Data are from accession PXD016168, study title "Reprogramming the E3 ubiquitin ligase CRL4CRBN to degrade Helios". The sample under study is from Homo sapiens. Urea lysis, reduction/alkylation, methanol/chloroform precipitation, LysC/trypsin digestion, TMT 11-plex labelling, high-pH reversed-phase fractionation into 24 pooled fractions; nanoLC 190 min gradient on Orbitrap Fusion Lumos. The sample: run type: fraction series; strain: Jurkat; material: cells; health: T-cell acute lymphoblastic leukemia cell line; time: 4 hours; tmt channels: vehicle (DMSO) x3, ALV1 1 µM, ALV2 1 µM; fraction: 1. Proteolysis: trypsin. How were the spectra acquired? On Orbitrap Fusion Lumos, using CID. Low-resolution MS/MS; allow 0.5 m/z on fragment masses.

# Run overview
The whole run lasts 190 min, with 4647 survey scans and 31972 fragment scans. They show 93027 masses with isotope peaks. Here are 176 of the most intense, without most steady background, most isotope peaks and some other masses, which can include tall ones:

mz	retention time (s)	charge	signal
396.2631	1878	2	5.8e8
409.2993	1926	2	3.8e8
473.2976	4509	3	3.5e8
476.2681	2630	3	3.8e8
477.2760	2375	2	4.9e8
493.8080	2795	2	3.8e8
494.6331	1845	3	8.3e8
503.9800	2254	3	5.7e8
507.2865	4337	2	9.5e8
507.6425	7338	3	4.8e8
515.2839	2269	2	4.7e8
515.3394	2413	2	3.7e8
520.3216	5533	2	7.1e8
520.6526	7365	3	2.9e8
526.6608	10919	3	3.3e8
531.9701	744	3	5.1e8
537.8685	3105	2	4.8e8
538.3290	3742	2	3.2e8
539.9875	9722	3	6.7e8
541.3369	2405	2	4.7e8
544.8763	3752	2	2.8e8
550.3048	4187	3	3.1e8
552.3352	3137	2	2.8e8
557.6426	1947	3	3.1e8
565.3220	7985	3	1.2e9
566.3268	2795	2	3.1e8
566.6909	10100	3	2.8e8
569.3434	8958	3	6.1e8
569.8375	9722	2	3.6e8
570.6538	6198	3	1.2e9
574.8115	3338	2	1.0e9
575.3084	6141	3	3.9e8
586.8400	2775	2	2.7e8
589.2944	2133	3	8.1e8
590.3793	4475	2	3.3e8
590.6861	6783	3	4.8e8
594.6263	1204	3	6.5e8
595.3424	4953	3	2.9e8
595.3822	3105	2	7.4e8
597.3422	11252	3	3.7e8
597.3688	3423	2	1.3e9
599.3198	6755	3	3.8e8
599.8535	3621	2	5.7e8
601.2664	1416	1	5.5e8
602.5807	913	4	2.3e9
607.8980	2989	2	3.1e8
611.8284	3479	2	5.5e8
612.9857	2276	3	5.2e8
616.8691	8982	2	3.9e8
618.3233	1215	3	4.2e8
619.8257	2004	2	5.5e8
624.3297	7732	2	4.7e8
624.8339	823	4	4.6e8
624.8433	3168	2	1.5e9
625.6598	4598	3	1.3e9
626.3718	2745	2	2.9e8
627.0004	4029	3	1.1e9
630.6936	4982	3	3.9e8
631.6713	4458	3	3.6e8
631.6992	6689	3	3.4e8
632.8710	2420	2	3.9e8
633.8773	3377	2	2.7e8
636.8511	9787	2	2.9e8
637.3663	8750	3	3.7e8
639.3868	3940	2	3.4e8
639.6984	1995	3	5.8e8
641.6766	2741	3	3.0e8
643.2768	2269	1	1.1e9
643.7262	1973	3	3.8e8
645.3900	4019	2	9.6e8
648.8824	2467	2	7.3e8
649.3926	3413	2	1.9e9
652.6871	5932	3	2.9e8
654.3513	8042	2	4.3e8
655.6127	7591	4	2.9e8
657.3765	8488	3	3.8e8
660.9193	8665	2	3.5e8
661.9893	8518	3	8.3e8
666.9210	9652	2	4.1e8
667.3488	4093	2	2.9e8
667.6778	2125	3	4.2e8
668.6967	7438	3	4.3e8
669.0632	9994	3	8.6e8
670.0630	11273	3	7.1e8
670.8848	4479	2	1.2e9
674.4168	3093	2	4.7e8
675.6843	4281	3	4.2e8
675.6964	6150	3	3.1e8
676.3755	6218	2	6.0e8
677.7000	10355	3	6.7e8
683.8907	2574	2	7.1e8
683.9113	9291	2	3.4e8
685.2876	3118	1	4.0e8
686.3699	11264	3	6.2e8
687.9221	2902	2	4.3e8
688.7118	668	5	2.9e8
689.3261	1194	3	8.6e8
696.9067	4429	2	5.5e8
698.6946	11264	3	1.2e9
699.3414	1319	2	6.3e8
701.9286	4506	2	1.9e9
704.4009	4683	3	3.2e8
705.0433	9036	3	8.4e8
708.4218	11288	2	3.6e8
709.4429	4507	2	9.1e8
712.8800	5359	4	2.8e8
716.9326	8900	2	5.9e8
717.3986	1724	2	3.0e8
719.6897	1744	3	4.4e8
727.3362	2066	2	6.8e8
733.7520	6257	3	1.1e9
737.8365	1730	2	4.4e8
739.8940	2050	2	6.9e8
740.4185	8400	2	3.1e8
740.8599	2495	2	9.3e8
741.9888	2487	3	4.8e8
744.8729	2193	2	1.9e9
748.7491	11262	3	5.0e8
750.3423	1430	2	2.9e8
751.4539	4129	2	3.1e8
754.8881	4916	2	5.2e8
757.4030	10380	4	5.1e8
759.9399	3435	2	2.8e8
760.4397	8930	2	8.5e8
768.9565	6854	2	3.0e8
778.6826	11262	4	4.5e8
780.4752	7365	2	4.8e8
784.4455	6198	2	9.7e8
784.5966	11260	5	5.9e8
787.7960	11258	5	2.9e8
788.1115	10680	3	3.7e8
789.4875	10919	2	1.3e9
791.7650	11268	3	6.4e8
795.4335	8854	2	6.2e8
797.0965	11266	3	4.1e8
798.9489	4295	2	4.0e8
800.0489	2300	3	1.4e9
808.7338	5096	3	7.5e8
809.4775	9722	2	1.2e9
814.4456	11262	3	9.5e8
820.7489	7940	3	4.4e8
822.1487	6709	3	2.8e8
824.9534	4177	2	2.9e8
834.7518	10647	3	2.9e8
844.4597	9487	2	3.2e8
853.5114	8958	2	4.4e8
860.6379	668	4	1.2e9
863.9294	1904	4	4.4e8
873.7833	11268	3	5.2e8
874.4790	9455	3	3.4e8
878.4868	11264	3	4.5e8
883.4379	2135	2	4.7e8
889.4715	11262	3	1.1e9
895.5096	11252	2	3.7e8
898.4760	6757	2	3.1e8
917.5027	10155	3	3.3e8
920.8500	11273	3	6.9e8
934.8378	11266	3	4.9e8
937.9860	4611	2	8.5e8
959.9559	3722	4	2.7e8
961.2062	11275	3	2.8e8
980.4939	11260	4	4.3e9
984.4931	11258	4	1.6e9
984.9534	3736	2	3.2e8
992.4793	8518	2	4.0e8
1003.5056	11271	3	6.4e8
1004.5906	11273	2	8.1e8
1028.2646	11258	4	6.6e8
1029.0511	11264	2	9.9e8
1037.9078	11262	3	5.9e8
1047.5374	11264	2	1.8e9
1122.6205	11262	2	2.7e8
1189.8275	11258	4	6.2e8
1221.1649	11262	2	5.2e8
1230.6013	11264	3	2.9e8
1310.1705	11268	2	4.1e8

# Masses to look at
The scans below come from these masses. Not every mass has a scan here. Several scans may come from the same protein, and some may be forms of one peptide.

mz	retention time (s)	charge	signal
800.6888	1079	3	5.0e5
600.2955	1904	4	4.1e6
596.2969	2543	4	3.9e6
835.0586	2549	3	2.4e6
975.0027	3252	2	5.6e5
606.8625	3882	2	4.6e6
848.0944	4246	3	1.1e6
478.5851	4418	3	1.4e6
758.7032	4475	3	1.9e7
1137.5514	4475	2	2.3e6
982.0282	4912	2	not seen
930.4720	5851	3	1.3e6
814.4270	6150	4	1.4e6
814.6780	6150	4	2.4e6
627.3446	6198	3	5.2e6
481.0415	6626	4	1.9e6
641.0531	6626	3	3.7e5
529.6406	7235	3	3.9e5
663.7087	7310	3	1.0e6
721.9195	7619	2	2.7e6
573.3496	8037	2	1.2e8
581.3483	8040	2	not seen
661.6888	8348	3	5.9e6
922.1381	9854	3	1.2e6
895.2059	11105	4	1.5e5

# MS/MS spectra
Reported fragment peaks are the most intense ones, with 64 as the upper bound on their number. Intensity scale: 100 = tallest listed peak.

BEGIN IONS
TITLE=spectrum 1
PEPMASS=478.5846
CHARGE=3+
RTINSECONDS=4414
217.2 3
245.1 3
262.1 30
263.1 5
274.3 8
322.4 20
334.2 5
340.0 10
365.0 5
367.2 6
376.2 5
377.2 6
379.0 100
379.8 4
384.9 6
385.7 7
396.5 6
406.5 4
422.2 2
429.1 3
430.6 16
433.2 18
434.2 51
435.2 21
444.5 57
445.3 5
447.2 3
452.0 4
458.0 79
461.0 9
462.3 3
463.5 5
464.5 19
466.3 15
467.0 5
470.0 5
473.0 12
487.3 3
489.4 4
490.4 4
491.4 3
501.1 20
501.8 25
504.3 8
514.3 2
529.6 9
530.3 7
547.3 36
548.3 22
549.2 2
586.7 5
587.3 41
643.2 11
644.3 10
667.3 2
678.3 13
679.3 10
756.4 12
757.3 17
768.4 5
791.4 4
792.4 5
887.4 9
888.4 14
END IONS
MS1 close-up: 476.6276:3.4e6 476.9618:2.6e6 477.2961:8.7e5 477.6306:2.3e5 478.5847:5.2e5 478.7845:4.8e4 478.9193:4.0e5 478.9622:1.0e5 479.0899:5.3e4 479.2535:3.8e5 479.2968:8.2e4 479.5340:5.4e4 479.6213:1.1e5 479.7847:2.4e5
Matched peaks:
ion	m/z
y2+	262.1
y3+	377.2
y4+	434.2
y5+	547.3
y5++	274.3
y6+	678.3
y6++	340.0
y7+	791.4
y8++	461.0
b1+	367.2
b2+	514.3
b3+	643.2
b3++	322.4
b4+	756.4
b4++	379.0
b5+	887.4
b5++	444.5
b6++	501.1
b7++	529.6
b8++	586.7
y2-NH3+	245.1
y4+ M+1	435.2
Peptide call: [TMT6plex]-HFELMIGDSR - firm, 99%
Protein: Transcription elongation factor, mitochondrial (TEFM, Q96QE5)

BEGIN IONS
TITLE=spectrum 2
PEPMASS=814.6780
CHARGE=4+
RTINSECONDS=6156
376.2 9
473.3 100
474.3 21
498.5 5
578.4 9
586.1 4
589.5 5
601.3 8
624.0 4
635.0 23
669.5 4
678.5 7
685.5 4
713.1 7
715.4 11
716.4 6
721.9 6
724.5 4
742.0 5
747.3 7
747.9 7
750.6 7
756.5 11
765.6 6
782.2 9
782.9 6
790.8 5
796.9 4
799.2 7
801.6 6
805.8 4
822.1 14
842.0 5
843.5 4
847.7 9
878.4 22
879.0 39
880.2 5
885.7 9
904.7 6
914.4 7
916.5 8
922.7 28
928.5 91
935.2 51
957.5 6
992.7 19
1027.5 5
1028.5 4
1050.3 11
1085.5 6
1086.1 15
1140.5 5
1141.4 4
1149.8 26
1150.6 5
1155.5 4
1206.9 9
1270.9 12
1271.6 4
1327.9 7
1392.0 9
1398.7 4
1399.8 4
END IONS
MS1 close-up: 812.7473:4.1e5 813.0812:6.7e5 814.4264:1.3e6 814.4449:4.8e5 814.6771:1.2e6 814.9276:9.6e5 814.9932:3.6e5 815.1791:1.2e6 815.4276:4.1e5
Matched peaks:
ion	m/z
y1+	376.2
y2+	473.3
y3+	601.3
y4+	715.4
y5+	843.5
y6+	957.5
y9+	1271.6
b8+	1155.5
b8++	578.4
b9++	635.0
b10++	678.5
b11++	721.9
b12++	765.6
b13++	822.1
b14++	878.4
b15++	935.2
b16++	992.7
b19++	1149.8
b20++	1206.9
b21++	1270.9
b23++	1392.0
b12-H2O++	756.5
b17++ or y17++	1050.3
y2+ M+1	474.3
y4+ M+1	716.4
Peptide call: [TMT6plex]-AHTISQQC[Carbamidomethyl]ISSSLLLDDAQNQNQPK[TMT6plex] as its M+1 isotope - firm, 98%
Protein: Protein PRR14L (PRR14L, Q5THK1)

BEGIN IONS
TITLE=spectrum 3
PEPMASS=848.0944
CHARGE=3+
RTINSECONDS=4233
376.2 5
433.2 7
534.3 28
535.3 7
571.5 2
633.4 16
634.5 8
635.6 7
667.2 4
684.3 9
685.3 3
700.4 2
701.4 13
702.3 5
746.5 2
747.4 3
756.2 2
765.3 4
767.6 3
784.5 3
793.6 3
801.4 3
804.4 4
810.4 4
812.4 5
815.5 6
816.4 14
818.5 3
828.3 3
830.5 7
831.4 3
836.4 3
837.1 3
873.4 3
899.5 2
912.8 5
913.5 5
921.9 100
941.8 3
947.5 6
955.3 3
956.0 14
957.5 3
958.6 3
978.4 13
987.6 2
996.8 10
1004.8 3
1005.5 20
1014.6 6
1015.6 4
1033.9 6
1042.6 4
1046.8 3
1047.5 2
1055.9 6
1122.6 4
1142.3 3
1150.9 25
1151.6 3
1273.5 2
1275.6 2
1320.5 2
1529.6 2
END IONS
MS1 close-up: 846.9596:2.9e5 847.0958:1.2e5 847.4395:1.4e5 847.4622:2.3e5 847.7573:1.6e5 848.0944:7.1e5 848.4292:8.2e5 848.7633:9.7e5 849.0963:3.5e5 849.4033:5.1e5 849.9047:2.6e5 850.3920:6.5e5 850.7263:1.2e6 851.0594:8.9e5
Matched peaks:
ion	m/z
y1+	376.2
y2+	433.2
y3+	534.3
y4+	633.4
y5+	746.5
y7+	957.5
y8+	1014.6
y16++	921.9
y17++	978.4
y20++	1150.9
b6+	701.4
b18++	955.3
b19++	1005.5
b6-NH3+	684.3
y3+ M+1	535.3
y4+ M+1	634.5
b6-NH3+ M+1	685.3
b6+ M+1	702.3
y8+ M+1	1015.6
Peptide call: NQGC[Carbamidomethyl]QLPGSSHSFQGPNLVTGK[TMT6plex] - firm, 99%
Protein: RNA polymerase II-associated protein 1 (RPAP1, Q9BWH6)

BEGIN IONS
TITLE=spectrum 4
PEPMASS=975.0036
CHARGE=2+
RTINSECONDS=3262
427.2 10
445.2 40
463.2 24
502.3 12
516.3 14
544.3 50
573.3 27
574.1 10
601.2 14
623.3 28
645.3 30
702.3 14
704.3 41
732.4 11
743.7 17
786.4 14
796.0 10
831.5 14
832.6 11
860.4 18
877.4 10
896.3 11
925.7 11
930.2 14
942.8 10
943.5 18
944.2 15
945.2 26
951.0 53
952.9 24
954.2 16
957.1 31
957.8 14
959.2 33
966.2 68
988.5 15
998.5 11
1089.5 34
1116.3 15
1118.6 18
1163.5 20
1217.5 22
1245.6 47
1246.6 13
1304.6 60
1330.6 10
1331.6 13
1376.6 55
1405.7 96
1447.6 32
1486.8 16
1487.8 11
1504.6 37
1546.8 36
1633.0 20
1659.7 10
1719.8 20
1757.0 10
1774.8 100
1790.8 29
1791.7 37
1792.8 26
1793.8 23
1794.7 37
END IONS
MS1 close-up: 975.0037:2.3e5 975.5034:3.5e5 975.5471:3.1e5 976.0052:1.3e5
Matched peaks:
ion	m/z
y4+	502.3
y5+	573.3
y6+	704.3
y9+	1089.5
y10+	1217.5
y11+	1304.6
y12+	1405.7
y13+	1504.6
b2+	445.2
b3+	544.3
b4+	645.3
b5+	732.4
b6+	860.4
b7+	988.5
b9+	1245.6
b10+	1376.6
b11+	1447.6
b12+	1546.8
b13+	1659.7
b14+	1774.8
y13-H2O+	1486.8
b2-H2O+	427.2
a3+	516.3
parent-H2O++	966.2
y5+ M+1	574.1
b9+ M+1	1246.6
y13-H2O+ M+1	1487.8
Peptide call: [TMT6plex]-SQVTSQQQEMAVLDR - firm, 99%
Protein: Centriolin (CNTRL, Q7Z7A1)

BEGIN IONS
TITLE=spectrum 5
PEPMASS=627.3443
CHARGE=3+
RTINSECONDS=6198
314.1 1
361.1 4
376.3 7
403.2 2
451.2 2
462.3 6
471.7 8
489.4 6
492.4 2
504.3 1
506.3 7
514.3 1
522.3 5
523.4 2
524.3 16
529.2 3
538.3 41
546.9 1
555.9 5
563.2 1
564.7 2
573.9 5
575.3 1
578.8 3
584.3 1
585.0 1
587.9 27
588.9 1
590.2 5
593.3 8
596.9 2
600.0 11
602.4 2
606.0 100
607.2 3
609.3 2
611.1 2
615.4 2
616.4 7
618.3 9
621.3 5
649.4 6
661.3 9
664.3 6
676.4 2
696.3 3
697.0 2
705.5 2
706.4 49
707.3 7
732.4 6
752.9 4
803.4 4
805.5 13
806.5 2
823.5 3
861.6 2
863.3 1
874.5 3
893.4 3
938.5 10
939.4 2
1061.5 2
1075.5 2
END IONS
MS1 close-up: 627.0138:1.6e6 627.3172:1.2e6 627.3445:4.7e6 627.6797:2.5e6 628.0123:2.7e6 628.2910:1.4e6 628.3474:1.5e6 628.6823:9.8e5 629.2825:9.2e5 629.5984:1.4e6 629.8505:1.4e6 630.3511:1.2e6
Matched peaks:
ion	m/z
y1+	376.3
y2+	489.4
y3+	649.4
y4+	706.4
y5+	805.5
y6++	471.7
b4+	676.4
b5+	823.5
b6+	938.5
b7+	1075.5
b7++	538.3
b8++	587.9
b9++	616.4
b10++	696.3
b11++	752.9
y4+ M+1	707.3
y5+ M+1	806.5
b6+ M+1	939.4
Peptide call: [TMT6plex]-SM[Oxidation]VLFDHVGC[Carbamidomethyl]LK[TMT6plex] - firm, 99%
Protein: DNA topoisomerase 2-alpha (TOP2A, P11388)

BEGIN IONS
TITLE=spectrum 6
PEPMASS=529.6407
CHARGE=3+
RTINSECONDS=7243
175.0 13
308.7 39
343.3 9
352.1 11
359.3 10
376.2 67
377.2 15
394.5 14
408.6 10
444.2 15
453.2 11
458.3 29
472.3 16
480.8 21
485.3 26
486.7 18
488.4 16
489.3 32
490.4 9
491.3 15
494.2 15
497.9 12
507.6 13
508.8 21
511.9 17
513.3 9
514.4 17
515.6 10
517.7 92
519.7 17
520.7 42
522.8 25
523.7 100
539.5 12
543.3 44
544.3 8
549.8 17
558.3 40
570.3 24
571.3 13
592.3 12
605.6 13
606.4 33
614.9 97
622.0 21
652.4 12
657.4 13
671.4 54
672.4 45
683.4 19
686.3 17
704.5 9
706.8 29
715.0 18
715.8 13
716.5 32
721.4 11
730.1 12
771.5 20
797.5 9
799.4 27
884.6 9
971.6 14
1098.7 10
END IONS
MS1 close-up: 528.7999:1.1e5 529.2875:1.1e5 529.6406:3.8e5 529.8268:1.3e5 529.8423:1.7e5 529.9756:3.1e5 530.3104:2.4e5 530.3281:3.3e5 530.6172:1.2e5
Matched peaks:
ion	m/z
y1+	175.0
y3+	359.3
y4+	472.3
y5+	543.3
y7+	771.5
y8+	884.6
y9+	971.6
y9++	486.7
y11++	622.0
b3++	308.7
b6++	458.3
b7++	522.8
b8++	558.3
b9++	614.9
b10++	671.4
b11++	706.8
b4-NH3+	686.3
b5-NH3+	799.4
parent-H2O+++	523.7
y5+ M+1	544.3
Peptide call: [TMT6plex]-DRDSLVEALLAR - firm, 99%
Protein: TBC1 domain family member 8 (TBC1D8, O95759)

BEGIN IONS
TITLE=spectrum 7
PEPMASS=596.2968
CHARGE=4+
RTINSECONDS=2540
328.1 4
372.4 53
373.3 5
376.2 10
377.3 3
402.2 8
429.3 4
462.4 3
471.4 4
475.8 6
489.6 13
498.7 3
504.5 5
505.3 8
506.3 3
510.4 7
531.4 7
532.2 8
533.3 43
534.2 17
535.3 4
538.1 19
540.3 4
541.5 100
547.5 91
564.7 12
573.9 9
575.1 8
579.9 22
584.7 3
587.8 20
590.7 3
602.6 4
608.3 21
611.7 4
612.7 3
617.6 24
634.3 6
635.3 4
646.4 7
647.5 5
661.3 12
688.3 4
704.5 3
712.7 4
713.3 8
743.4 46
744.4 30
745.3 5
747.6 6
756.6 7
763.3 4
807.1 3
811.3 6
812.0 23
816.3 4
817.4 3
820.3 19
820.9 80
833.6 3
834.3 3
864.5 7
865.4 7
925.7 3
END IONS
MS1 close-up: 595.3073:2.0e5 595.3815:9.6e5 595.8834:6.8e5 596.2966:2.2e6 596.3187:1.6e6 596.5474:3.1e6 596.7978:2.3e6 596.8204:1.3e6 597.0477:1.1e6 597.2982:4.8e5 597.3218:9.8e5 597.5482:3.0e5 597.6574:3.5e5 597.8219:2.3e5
Matched peaks:
ion	m/z
y3+	402.2
y4+	533.3
y5+	646.4
y6+	743.4
y6++	372.4
b11++	713.3
b13++	820.3
b13+++	547.5
b15+++	617.6
b16+++	661.3
y10-H2O++ or b14+++	579.9
y4+ M+1	534.2
Peptide call: [TMT6plex]-ETAWGASHHSMSQPIMVQR - firm, 99%
Protein: Pumilio homolog 2 (PUM2, Q8TB72)

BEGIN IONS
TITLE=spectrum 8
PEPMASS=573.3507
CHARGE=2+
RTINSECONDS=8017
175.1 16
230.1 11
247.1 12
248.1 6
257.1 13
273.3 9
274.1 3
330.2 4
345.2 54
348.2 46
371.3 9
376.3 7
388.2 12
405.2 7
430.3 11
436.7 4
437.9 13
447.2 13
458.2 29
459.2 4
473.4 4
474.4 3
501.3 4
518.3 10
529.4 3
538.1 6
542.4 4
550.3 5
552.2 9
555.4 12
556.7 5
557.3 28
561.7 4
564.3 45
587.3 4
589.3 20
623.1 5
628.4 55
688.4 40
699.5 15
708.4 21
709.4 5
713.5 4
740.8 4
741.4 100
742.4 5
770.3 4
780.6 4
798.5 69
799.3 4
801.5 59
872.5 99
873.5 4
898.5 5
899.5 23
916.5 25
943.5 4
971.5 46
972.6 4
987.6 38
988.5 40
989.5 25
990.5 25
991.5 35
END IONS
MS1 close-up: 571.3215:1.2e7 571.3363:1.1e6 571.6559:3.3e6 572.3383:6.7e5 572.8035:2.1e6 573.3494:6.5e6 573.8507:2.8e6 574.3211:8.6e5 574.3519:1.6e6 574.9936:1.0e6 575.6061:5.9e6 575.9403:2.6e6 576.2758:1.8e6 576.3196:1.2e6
Matched peaks:
ion	m/z
y1+	175.1
y3+	405.2
y4+	518.3
y5+	589.3
y6+	688.4
y7+	801.5
b1+	345.2
b2+	458.2
b3+	557.3
b4+	628.4
b5+	741.4
b6+	872.5
b7+	971.5
y2-NH3+	257.1
y3-NH3+	388.2
y4-NH3+	501.3
a2+	430.3
a3+	529.4
a5+	713.5
a7+	943.5
parent-H2O++	564.3
b2+ M+1	459.2
b5+ M+1	742.4
b6+ M+1	873.5
b7+ M+1	972.6
Peptide call: [TMT6plex]-DIVALMVR - firm, 99%
Protein: DNA topoisomerase 2-alpha (TOP2A, P11388)

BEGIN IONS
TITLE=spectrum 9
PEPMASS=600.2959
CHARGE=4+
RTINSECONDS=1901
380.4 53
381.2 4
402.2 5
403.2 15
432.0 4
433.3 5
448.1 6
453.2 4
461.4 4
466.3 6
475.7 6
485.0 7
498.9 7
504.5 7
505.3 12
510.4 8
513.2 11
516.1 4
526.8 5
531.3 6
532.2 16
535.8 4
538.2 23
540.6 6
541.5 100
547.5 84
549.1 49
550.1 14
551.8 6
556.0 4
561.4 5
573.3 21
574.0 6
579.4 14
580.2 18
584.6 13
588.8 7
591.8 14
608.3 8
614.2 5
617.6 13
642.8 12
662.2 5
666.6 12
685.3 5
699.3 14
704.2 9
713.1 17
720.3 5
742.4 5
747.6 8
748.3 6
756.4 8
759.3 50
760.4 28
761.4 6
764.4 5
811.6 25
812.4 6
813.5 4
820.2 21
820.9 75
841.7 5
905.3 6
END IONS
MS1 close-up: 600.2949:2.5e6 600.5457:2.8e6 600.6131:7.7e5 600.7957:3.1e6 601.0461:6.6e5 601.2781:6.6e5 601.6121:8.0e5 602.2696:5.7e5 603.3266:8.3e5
Relative to scan 7, the neutral mass is about 16.00 Da heavier. Recurring here: scan 7's b11++, b13+++ and y3+. Moved by the same mass, divided by the ion's charge: that scan's b16+++ to 666.6, y4+ to 549.1, y5+ to 662.2, y6+ to 759.3, y6++ to 380.4.
Matched peaks:
ion	m/z
y3+	402.2
y4+	549.1
y5+	662.2
y6+	759.3
y6++	380.4
b9+++	403.2
b11++	713.1
b13+++	547.5
b16+++	666.6
y4-NH3+	532.2
b12-H2O++	747.6
b13-H2O++	811.6
b4-H2O+ or b17+++	699.3
b12++ or b5-H2O+	756.4
y4+ M+1	550.1
y6+ M+1	760.4
Peptide call: [TMT6plex]-ETAWGASHHSMSQPIM[Oxidation]VQR - firm, 99%
Protein: Pumilio homolog 2 (PUM2, Q8TB72)

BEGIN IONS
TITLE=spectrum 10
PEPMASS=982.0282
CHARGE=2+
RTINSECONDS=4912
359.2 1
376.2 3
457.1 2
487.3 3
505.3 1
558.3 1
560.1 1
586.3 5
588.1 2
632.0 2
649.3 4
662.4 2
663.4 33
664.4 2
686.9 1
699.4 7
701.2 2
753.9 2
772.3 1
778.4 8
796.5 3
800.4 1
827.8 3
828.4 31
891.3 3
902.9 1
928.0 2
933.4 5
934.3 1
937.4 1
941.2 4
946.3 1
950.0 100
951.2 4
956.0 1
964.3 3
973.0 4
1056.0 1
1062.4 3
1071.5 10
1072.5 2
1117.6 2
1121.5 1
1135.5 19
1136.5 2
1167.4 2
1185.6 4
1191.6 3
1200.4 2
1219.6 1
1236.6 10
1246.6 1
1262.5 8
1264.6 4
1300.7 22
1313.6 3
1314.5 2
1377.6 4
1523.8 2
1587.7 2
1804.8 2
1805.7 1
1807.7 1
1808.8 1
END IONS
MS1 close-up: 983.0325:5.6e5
Matched peaks:
ion	m/z
y1+	376.2
y2+	505.3
y4+	663.4
y5+	778.4
y8+	1135.5
y9+	1264.6
y10+	1377.6
b3+	586.3
b4+	699.4
b5+	828.4
b8+	1185.6
b9+	1300.7
b12+	1587.7
y8-H2O+	1117.6
parent-H2O++	973.0
y4+ M+1	664.4
y8+ M+1	1136.5
Peptide call: [TMT6plex]-EQVLEPM[Oxidation]LN[Deamidated]GTEK[TMT6plex] - firm, 98%
Protein: DNA topoisomerase 2-alpha (TOP2A, P11388)

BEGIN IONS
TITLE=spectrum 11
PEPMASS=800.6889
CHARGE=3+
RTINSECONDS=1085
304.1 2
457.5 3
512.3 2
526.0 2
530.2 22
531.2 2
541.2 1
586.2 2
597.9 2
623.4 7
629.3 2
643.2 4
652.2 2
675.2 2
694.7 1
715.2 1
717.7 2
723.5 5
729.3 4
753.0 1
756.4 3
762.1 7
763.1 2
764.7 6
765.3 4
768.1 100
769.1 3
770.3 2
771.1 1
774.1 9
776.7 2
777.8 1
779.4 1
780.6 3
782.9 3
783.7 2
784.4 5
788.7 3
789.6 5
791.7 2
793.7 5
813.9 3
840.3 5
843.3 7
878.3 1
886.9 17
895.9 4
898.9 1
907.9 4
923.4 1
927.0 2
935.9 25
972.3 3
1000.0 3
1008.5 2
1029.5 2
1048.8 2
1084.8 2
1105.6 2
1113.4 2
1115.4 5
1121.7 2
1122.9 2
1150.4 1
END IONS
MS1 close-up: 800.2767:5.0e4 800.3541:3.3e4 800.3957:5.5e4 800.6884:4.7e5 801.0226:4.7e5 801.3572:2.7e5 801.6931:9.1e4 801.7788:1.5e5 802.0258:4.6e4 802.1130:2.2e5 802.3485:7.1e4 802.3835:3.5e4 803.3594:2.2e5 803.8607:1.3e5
Matched peaks:
ion	m/z
y2+	304.1
y4+	530.2
y6+	774.1
y9+	1115.4
y14++	840.3
y16++	972.3
b12++	813.9
b14++	935.9
b16++	1048.8
b4-H3PO4+	623.4
b14-H3PO4++	886.9
b16-H3PO4++	1000.0
parent-H3PO4+++	768.1
y4+ M+1	531.2
Peptide call: [TMT6plex]-ARPS[Phospho]PGHC[Carbamidomethyl]LPEDEDPEER - good, 95%
Protein: RNA polymerase II-associated protein 1 (RPAP1, Q9BWH6)

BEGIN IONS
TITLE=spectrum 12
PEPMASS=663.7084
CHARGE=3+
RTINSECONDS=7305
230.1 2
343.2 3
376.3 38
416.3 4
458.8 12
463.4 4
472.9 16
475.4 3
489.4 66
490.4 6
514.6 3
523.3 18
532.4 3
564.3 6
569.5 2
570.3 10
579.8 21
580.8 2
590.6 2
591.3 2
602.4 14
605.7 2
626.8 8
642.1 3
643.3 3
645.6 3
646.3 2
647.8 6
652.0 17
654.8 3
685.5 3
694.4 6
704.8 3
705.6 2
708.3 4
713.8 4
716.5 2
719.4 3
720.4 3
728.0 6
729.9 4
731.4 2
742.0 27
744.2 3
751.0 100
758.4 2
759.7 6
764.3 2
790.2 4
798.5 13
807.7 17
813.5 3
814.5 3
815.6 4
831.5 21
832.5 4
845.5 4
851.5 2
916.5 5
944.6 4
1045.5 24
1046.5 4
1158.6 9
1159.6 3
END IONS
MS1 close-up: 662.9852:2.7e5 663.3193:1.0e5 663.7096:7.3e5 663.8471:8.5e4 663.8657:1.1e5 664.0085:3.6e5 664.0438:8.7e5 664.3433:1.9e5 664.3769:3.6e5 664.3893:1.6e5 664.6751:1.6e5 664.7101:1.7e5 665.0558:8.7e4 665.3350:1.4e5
Matched peaks:
ion	m/z
y1+	376.3
y2+	489.4
y3+	602.4
y4+	716.5
y5+	831.5
y5++	416.3
y6+	944.6
y6++	472.9
b4+	731.4
b5+	845.5
b6+	916.5
b6++	458.8
b7+	1045.5
b7++	523.3
b8+	1158.6
b8++	579.8
b11++	751.0
y5-H2O+	813.5
b11-H2O++	742.0
b12-H2O++	798.5
b12++ or y12-H2O++	807.7
y2+ M+1	490.4
y5+ M+1	832.5
b7+ M+1	1046.5
b8+ M+1	1159.6
Peptide call: [TMT6plex]-QIMENAEIN[Deamidated]NIIK[TMT6plex] - good, 85%; or [TMT6plex]-QIMENAEINN[Deamidated]IIK[TMT6plex] - speculative, 10%
Protein: DNA topoisomerase 2-alpha (TOP2A, P11388) (or a close relative)

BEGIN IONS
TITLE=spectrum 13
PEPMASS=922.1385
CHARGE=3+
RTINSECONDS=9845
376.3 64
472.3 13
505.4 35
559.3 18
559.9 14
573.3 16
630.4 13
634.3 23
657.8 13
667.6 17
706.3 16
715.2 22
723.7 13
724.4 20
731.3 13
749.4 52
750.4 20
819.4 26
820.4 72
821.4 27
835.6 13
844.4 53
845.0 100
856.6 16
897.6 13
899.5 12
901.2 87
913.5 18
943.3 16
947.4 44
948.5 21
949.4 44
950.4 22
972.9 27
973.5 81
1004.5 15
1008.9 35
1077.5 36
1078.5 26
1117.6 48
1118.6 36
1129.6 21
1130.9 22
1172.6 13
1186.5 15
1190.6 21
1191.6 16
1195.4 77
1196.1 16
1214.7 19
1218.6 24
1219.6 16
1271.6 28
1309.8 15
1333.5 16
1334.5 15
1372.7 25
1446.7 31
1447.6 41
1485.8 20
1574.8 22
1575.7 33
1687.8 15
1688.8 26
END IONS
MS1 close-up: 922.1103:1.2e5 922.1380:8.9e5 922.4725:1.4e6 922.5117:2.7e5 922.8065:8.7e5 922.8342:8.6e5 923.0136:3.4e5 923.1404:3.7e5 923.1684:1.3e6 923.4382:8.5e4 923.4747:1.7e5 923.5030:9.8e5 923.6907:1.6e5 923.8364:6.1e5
Matched peaks:
ion	m/z
y1+	376.3
y2+	505.4
y3+	634.3
y4+	749.4
y5+	820.4
y6+	949.4
y7+	1077.5
b4+	706.3
b5+	819.4
b6+	947.4
b7+	1004.5
b8+	1117.6
b9+	1218.6
b10+	1333.5
b10++	667.6
b11+	1446.7
b11++	723.7
b12+	1574.8
b13+	1687.8
b13++	844.4
b16++	1008.9
b18++	1130.9
b19++	1195.4
y4-H2O+	731.3
y8-H2O+	1172.6
b3-H2O+	559.3
b13-H2O++	835.6
b14-H2O++	899.5
y15++ or b15++	973.5
y8+ or a9+	1190.6
y4+ M+1	750.4
y5+ M+1	821.4
b6+ M+1	948.5
y6+ M+1	950.4
y7+ M+1	1078.5
b8+ M+1	1118.6
b9+ M+1	1219.6
b10+ M+1	1334.5
Peptide call: [TMT6plex]-SMEEIQGLTDLQLQEADEEK[TMT6plex] - firm, 99%
Protein: Centriolin (CNTRL, Q7Z7A1)

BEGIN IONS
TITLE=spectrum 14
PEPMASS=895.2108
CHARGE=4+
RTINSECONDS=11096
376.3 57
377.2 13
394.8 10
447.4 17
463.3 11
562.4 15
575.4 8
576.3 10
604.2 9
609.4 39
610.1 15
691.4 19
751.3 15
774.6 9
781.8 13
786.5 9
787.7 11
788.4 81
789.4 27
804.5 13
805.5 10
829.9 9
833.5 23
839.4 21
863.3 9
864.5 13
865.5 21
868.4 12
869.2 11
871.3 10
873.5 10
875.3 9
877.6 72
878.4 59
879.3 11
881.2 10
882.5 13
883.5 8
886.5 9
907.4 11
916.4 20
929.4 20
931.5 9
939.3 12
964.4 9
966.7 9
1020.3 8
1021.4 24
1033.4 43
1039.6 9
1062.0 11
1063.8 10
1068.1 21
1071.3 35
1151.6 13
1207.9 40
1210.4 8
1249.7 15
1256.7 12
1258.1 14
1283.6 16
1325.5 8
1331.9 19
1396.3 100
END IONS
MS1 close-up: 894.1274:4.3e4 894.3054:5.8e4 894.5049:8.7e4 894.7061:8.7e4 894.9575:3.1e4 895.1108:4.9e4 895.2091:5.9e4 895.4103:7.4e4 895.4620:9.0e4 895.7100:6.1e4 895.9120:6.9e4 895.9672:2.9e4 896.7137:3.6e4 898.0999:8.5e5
Matched peaks:
ion	m/z
y1+	376.3
y2+	463.3
y3+	576.3
y4+	691.4
y5+	788.4
y5++	394.8
y6+	916.4
y7+	1063.8
b7++	609.4
b13++	939.3
b14++	1020.3
b15++	1071.3
b16++	1151.6
b17++	1207.9
b18++	1258.1
b19++	1331.9
y1+ M+1	377.2
y5+ M+1	789.4
Peptide call: [TMT6plex]-AGEMELK[TMT6plex]PFNGEDYTC[Carbamidomethyl]ITFQPDLSK[TMT6plex] - firm, 99%
Protein: DNA topoisomerase 2-alpha (TOP2A, P11388)

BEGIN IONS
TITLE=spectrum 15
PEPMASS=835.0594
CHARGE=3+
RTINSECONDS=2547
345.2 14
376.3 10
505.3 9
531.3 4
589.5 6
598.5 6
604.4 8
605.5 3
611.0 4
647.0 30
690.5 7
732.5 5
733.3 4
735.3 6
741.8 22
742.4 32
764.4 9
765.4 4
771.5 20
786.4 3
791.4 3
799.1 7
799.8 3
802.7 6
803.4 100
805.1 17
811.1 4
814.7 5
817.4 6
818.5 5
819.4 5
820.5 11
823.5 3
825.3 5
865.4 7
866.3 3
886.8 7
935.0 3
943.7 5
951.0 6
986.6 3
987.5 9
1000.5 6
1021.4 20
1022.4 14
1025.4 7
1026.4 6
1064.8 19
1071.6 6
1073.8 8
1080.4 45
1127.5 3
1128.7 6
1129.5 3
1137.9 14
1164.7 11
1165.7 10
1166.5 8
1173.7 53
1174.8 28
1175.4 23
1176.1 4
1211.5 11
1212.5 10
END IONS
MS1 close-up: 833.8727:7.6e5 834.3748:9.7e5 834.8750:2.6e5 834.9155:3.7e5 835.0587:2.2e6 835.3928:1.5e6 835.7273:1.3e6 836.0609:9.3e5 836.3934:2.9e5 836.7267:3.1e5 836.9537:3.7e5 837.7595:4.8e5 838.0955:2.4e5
Matched peaks:
ion	m/z
y1+	376.3
y2+	505.3
y3+	604.4
y4+	764.4
y5+	865.4
y6+	1025.4
y8+	1211.5
y10++	741.8
y16++	1080.4
b1+	345.2
b2+	531.3
b4+	732.5
b5+	819.4
b7+	1021.4
b9++	647.0
b16++	1064.8
y3+ M+1	605.5
y4+ M+1	765.4
y5+ M+1	866.3
b7+ M+1	1022.4
y6+ M+1	1026.4
y8+ M+1	1212.5
Peptide call: [TMT6plex]-DWSNSSDRDSVC[Carbamidomethyl]TC[Carbamidomethyl]VEK[TMT6plex] - firm, 99%
Protein: Protein PRR14L (PRR14L, Q5THK1)

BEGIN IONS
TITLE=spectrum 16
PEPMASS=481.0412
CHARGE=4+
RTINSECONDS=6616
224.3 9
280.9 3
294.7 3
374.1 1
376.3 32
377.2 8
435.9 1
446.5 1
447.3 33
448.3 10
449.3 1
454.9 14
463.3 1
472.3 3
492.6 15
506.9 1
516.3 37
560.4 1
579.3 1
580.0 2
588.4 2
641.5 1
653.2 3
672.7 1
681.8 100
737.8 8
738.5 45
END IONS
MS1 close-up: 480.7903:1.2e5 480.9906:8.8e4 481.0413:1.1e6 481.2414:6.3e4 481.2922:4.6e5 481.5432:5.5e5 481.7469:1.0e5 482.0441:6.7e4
Matched peaks:
ion	m/z
y1+	376.3
y2+	447.3
y2++	224.3
y3++	280.9
b9++	653.2
b10++	681.8
b10+++	454.9
b11++	737.8
b11+++	492.6
b12+++	516.3
y1+ M+1	377.2
y2+ M+1	448.3
Peptide call: [TMT6plex]-QHAIHIIDFGLAK[TMT6plex] - good, 90%
Protein: Casein kinase I isoform gamma-2 (CSNK1G2, P78368)

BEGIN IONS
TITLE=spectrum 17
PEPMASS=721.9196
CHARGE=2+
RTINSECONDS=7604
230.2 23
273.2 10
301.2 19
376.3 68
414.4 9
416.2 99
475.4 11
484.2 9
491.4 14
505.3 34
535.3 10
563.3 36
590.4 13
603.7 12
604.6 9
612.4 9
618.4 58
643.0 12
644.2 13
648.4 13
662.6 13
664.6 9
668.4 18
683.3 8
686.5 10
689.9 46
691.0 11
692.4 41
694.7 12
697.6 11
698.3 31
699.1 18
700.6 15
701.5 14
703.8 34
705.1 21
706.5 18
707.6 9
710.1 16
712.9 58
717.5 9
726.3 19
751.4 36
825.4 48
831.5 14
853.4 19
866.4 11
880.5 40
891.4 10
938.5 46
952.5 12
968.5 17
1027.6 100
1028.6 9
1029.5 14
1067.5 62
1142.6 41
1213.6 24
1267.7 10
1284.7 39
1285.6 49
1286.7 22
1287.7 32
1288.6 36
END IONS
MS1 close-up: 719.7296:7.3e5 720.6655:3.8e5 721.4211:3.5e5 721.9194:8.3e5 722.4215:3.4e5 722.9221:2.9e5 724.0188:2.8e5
Matched peaks:
ion	m/z
y1+	376.3
y2+	505.3
y3+	618.4
y4+	717.5
y5+	880.5
y6+	1027.6
y7+	1142.6
b1+	301.2
b2+	416.2
b3+	563.3
b4+	726.3
b5+	825.4
b6+	938.5
b7+	1067.5
a1+	273.2
a3+	535.3
parent-H2O++	712.9
y6+ M+1	1028.6
Peptide call: [TMT6plex]-ADFYVLEK[TMT6plex] - firm, 99%
Protein: Transcription elongation factor, mitochondrial (TEFM, Q96QE5)

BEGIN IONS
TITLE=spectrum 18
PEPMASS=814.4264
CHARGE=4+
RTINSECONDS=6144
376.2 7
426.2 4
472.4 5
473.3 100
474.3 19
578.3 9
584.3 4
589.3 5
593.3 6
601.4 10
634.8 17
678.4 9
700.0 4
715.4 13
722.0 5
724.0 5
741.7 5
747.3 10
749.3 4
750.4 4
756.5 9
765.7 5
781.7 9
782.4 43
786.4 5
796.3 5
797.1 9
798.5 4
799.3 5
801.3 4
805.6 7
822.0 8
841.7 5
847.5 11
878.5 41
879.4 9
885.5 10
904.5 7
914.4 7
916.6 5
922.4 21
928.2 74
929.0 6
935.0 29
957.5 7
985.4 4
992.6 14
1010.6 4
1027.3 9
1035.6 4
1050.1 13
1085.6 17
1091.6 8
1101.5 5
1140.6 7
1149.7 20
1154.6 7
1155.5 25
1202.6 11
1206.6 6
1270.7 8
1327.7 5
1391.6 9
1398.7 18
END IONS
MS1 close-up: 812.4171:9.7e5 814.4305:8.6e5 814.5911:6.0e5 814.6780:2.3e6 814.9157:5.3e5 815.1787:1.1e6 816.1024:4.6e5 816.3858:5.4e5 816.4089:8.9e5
Matched peaks:
ion	m/z
y1+	376.2
y2+	473.3
y3+	601.4
y4+	715.4
y6+	957.5
y7+	1085.6
y11++	750.4
b8+	1155.5
b8++	578.3
b9++	634.8
b10++	678.4
b11++	722.0
b13++	822.0
b14++	878.5
b15++	935.0
b16++	992.6
b17++	1050.1
b19++	1149.7
b20++	1206.6
b21++	1270.7
b23++	1391.6
y3-NH3+	584.3
b12-H2O++	756.5
b19-H2O++	1140.6
y2+ M+1	474.3
Peptide call: [TMT6plex]-AHTISQQC[Carbamidomethyl]ISSSLLLDDAQNQNQPK[TMT6plex] - firm, 99%
Protein: Protein PRR14L (PRR14L, Q5THK1)

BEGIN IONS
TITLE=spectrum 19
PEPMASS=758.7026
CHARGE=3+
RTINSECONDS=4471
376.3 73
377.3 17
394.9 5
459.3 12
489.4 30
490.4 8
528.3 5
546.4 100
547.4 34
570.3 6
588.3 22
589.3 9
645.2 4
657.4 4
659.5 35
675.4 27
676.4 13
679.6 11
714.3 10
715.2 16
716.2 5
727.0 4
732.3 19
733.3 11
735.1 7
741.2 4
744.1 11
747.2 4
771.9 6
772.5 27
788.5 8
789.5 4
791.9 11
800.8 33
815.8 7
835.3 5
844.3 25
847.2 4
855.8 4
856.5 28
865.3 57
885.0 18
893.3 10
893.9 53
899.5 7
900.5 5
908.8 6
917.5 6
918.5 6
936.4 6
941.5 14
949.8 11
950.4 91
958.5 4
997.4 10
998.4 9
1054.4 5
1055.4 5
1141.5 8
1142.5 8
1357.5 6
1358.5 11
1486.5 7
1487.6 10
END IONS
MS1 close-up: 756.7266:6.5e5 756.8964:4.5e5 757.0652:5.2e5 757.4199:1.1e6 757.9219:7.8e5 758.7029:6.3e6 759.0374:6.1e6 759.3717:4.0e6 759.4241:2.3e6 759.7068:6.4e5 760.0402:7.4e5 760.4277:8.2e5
Matched peaks:
ion	m/z
y1+	376.3
y2+	489.4
y3+	546.4
y4+	675.4
y5+	788.5
y5++	394.9
y6+	917.5
y10++	659.5
y12++	771.9
y14++	844.3
b5+	588.3
b6+	645.2
b7+	732.3
b13+	1357.5
b13++	679.6
b14+	1486.5
b14++	744.1
b15++	800.8
b16++	865.3
b17++	893.3
b18++	950.4
y4-H2O+	657.4
b5-H2O+	570.3
b7-H2O+	714.3
b7-NH3+	715.2
b4+ or y6++	459.3
y1+ M+1	377.3
y2+ M+1	490.4
y3+ M+1	547.4
b5+ M+1	589.3
y4+ M+1	676.4
b7-NH3+ M+1	716.2
b7+ M+1	733.3
y5+ M+1	789.5
Peptide call: NENTEGSPQEDGVELEGLK[TMT6plex] - firm, 99%
Protein: DNA topoisomerase 2-alpha (TOP2A, P11388)

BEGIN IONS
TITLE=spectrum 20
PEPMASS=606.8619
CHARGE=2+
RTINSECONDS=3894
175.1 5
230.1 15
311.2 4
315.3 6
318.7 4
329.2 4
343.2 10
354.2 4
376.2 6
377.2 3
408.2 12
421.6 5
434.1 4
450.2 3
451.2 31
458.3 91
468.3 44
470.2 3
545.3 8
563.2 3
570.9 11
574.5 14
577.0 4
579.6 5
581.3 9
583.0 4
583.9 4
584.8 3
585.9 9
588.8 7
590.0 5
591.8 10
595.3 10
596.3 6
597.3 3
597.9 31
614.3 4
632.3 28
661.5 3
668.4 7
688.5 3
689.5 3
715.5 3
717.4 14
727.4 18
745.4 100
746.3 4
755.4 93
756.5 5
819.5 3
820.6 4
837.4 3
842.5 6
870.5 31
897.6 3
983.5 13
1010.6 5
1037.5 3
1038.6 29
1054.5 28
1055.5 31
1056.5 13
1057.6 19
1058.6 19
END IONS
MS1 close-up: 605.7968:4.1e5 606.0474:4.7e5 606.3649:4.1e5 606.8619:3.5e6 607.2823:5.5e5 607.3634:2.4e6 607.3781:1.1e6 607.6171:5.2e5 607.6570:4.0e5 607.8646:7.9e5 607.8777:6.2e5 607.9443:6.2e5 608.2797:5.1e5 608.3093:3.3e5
Matched peaks:
ion	m/z
y1+	175.1
y4+	468.3
y5+	581.3
y6+	668.4
y7+	755.4
y8+	870.5
b1+	343.2
b2+	458.3
b3+	545.3
b4+	632.3
b5+	745.4
b6+	842.5
b8+	1038.6
y3-NH3+	354.2
y4-H2O+	450.2
y4-NH3+	451.2
b4-H2O+	614.3
b5-H2O+	727.4
a1+	315.3
a5+	717.4
a8+	1010.6
parent-H2O++	597.9
b5+ M+1	746.3
y7+ M+1	756.5
Peptide call: [TMT6plex]-LDSSLPPVR - firm, 99%
Protein: Telomere length regulation protein TEL2 homolog (TELO2, Q9Y4R8)

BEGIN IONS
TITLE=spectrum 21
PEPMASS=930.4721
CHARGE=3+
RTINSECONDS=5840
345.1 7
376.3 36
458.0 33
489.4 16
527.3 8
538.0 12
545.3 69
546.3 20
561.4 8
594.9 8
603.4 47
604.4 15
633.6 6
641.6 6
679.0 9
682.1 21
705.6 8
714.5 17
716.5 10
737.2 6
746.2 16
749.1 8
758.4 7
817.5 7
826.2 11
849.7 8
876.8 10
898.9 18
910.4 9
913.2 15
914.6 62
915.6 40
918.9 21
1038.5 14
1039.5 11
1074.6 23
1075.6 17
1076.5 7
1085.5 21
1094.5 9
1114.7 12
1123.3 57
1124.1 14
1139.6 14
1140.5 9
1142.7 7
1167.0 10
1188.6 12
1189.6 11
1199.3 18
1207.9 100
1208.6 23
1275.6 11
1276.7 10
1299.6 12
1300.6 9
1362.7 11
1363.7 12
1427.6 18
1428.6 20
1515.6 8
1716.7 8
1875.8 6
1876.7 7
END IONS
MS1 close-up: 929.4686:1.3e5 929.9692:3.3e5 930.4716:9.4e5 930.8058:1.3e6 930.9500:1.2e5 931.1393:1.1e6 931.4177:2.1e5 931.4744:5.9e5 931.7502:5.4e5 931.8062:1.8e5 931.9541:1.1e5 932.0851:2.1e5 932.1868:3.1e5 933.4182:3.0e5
Matched peaks:
ion	m/z
y1+	376.3
y2+	489.4
y3+	603.4
y4+	716.5
y5+	817.5
y6+	914.6
y6++	458.0
y7+	1074.6
y7++	538.0
y8+	1188.6
y8++	594.9
y9+	1275.6
y10+	1362.7
y10++	682.1
y12++	746.2
y13++	826.2
y14++	876.8
y19++	1123.3
y20++	1167.0
b1+	345.1
b3+	545.3
b7+	910.4
b8+	1038.5
b9+	1139.6
b10+	1299.6
b11++	679.0
b12+	1427.6
b12++	714.5
b16+	1875.8
b19++	1094.5
b21++	1207.9
b3-H2O+	527.3
b12-H2O++	705.6
b3+ M+1	546.3
y3+ M+1	604.4
y6+ M+1	915.6
b8+ M+1	1039.5
y7+ M+1	1075.6
b9+ M+1	1140.5
y8+ M+1	1189.6
y9+ M+1	1276.7
b10+ M+1	1300.6
y10+ M+1	1363.7
b12+ M+1	1428.6
b16+ M+1	1876.7
Peptide call: [TMT6plex]-DISPPGNQTC[Carbamidomethyl]GASSNC[Carbamidomethyl]PTLNIK[TMT6plex] - firm, 99%
Protein: Protein PRR14L (PRR14L, Q5THK1)

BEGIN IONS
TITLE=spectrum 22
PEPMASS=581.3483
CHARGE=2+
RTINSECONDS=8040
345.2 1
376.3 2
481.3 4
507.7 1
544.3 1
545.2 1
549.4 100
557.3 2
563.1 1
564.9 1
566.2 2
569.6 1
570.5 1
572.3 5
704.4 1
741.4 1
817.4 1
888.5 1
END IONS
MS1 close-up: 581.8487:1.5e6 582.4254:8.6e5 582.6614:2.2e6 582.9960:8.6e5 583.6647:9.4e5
Matched peaks:
ion	m/z
b5+	741.4
b6+	888.5
parent-H2O++	572.3
Peptide call: [TMT6plex]-DIVALM[Oxidation]VR - good, 90%
Protein: DNA topoisomerase 2-alpha (TOP2A, P11388)

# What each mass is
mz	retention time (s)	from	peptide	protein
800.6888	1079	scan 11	[TMT6plex]-ARPS[Phospho]PGHC[Carbamidomethyl]LPEDEDPEER	RPAP1
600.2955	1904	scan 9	[TMT6plex]-ETAWGASHHSMSQPIM[Oxidation]VQR	PUM2
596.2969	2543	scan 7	[TMT6plex]-ETAWGASHHSMSQPIMVQR	PUM2
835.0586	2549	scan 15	[TMT6plex]-DWSNSSDRDSVC[Carbamidomethyl]TC[Carbamidomethyl]VEK[TMT6plex]	PRR14L
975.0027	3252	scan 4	[TMT6plex]-SQVTSQQQEMAVLDR	CNTRL
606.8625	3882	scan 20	[TMT6plex]-LDSSLPPVR	TELO2
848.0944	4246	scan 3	NQGC[Carbamidomethyl]QLPGSSHSFQGPNLVTGK[TMT6plex]	RPAP1
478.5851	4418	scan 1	[TMT6plex]-HFELMIGDSR	TEFM
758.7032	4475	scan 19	NENTEGSPQEDGVELEGLK[TMT6plex]	TOP2A
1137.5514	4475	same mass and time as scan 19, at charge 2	NENTEGSPQEDGVELEGLK[TMT6plex]	TOP2A
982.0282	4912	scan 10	[TMT6plex]-EQVLEPM[Oxidation]LN[Deamidated]GTEK[TMT6plex]	TOP2A
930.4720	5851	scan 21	[TMT6plex]-DISPPGNQTC[Carbamidomethyl]GASSNC[Carbamidomethyl]PTLNIK[TMT6plex]	PRR14L
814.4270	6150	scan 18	[TMT6plex]-AHTISQQC[Carbamidomethyl]ISSSLLLDDAQNQNQPK[TMT6plex]	PRR14L
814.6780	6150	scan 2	[TMT6plex]-AHTISQQC[Carbamidomethyl]ISSSLLLDDAQNQNQPK[TMT6plex] as its M+1 isotope	PRR14L
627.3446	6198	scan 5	[TMT6plex]-SM[Oxidation]VLFDHVGC[Carbamidomethyl]LK[TMT6plex]	TOP2A
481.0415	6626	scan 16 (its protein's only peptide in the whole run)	[TMT6plex]-QHAIHIIDFGLAK[TMT6plex]	CSNK1G2 (rests on one peptide)
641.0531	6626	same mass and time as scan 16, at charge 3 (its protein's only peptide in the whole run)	[TMT6plex]-QHAIHIIDFGLAK[TMT6plex]	CSNK1G2 (rests on one peptide)
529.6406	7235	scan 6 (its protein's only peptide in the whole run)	[TMT6plex]-DRDSLVEALLAR	TBC1D8 (rests on one peptide)
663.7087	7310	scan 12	[TMT6plex]-QIMENAEIN[Deamidated]NIIK[TMT6plex] (site uncertain)	TOP2A (or a close relative)
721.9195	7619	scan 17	[TMT6plex]-ADFYVLEK[TMT6plex]	TEFM
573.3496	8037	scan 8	[TMT6plex]-DIVALMVR	TOP2A
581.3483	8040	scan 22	[TMT6plex]-DIVALM[Oxidation]VR	TOP2A
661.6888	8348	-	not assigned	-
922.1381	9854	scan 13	[TMT6plex]-SMEEIQGLTDLQLQEADEEK[TMT6plex]	CNTRL
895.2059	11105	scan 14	[TMT6plex]-AGEMELK[TMT6plex]PFNGEDYTC[Carbamidomethyl]ITFQPDLSK[TMT6plex]	TOP2A

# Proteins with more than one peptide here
- Scans 1 and 17: 2 peptides of Transcription elongation factor, mitochondrial (TEFM, Q96QE5). These scans cover residues 226-233 and 284-293 of its 360 residues.
- Scans 2, 15, 18 and 21: 3 peptides of Protein PRR14L (PRR14L, Q5THK1). These scans cover residues 715-736, 1290-1306 and 1411-1435 of its 2151 residues.
- Scans 3 and 11: 2 peptides of RNA polymerase II-associated protein 1 (RPAP1, Q9BWH6). These scans cover residues 77-94 and 192-213 of its 1393 residues.
- Scans 4 and 13: 2 peptides of Centriolin (CNTRL, Q7Z7A1). These scans cover residues 925-944 and 1587-1601 of its 2325 residues.
- Scans 5, 8, 10, 12, 14, 19 and 22: 6 peptides of DNA topoisomerase 2-alpha (TOP2A, P11388). These scans cover residues 201-225, 234-241, 500-512, 937-949, 999-1010 and 1241-1259 of its 1531 residues. 1 of the peptides could also come from a close relative.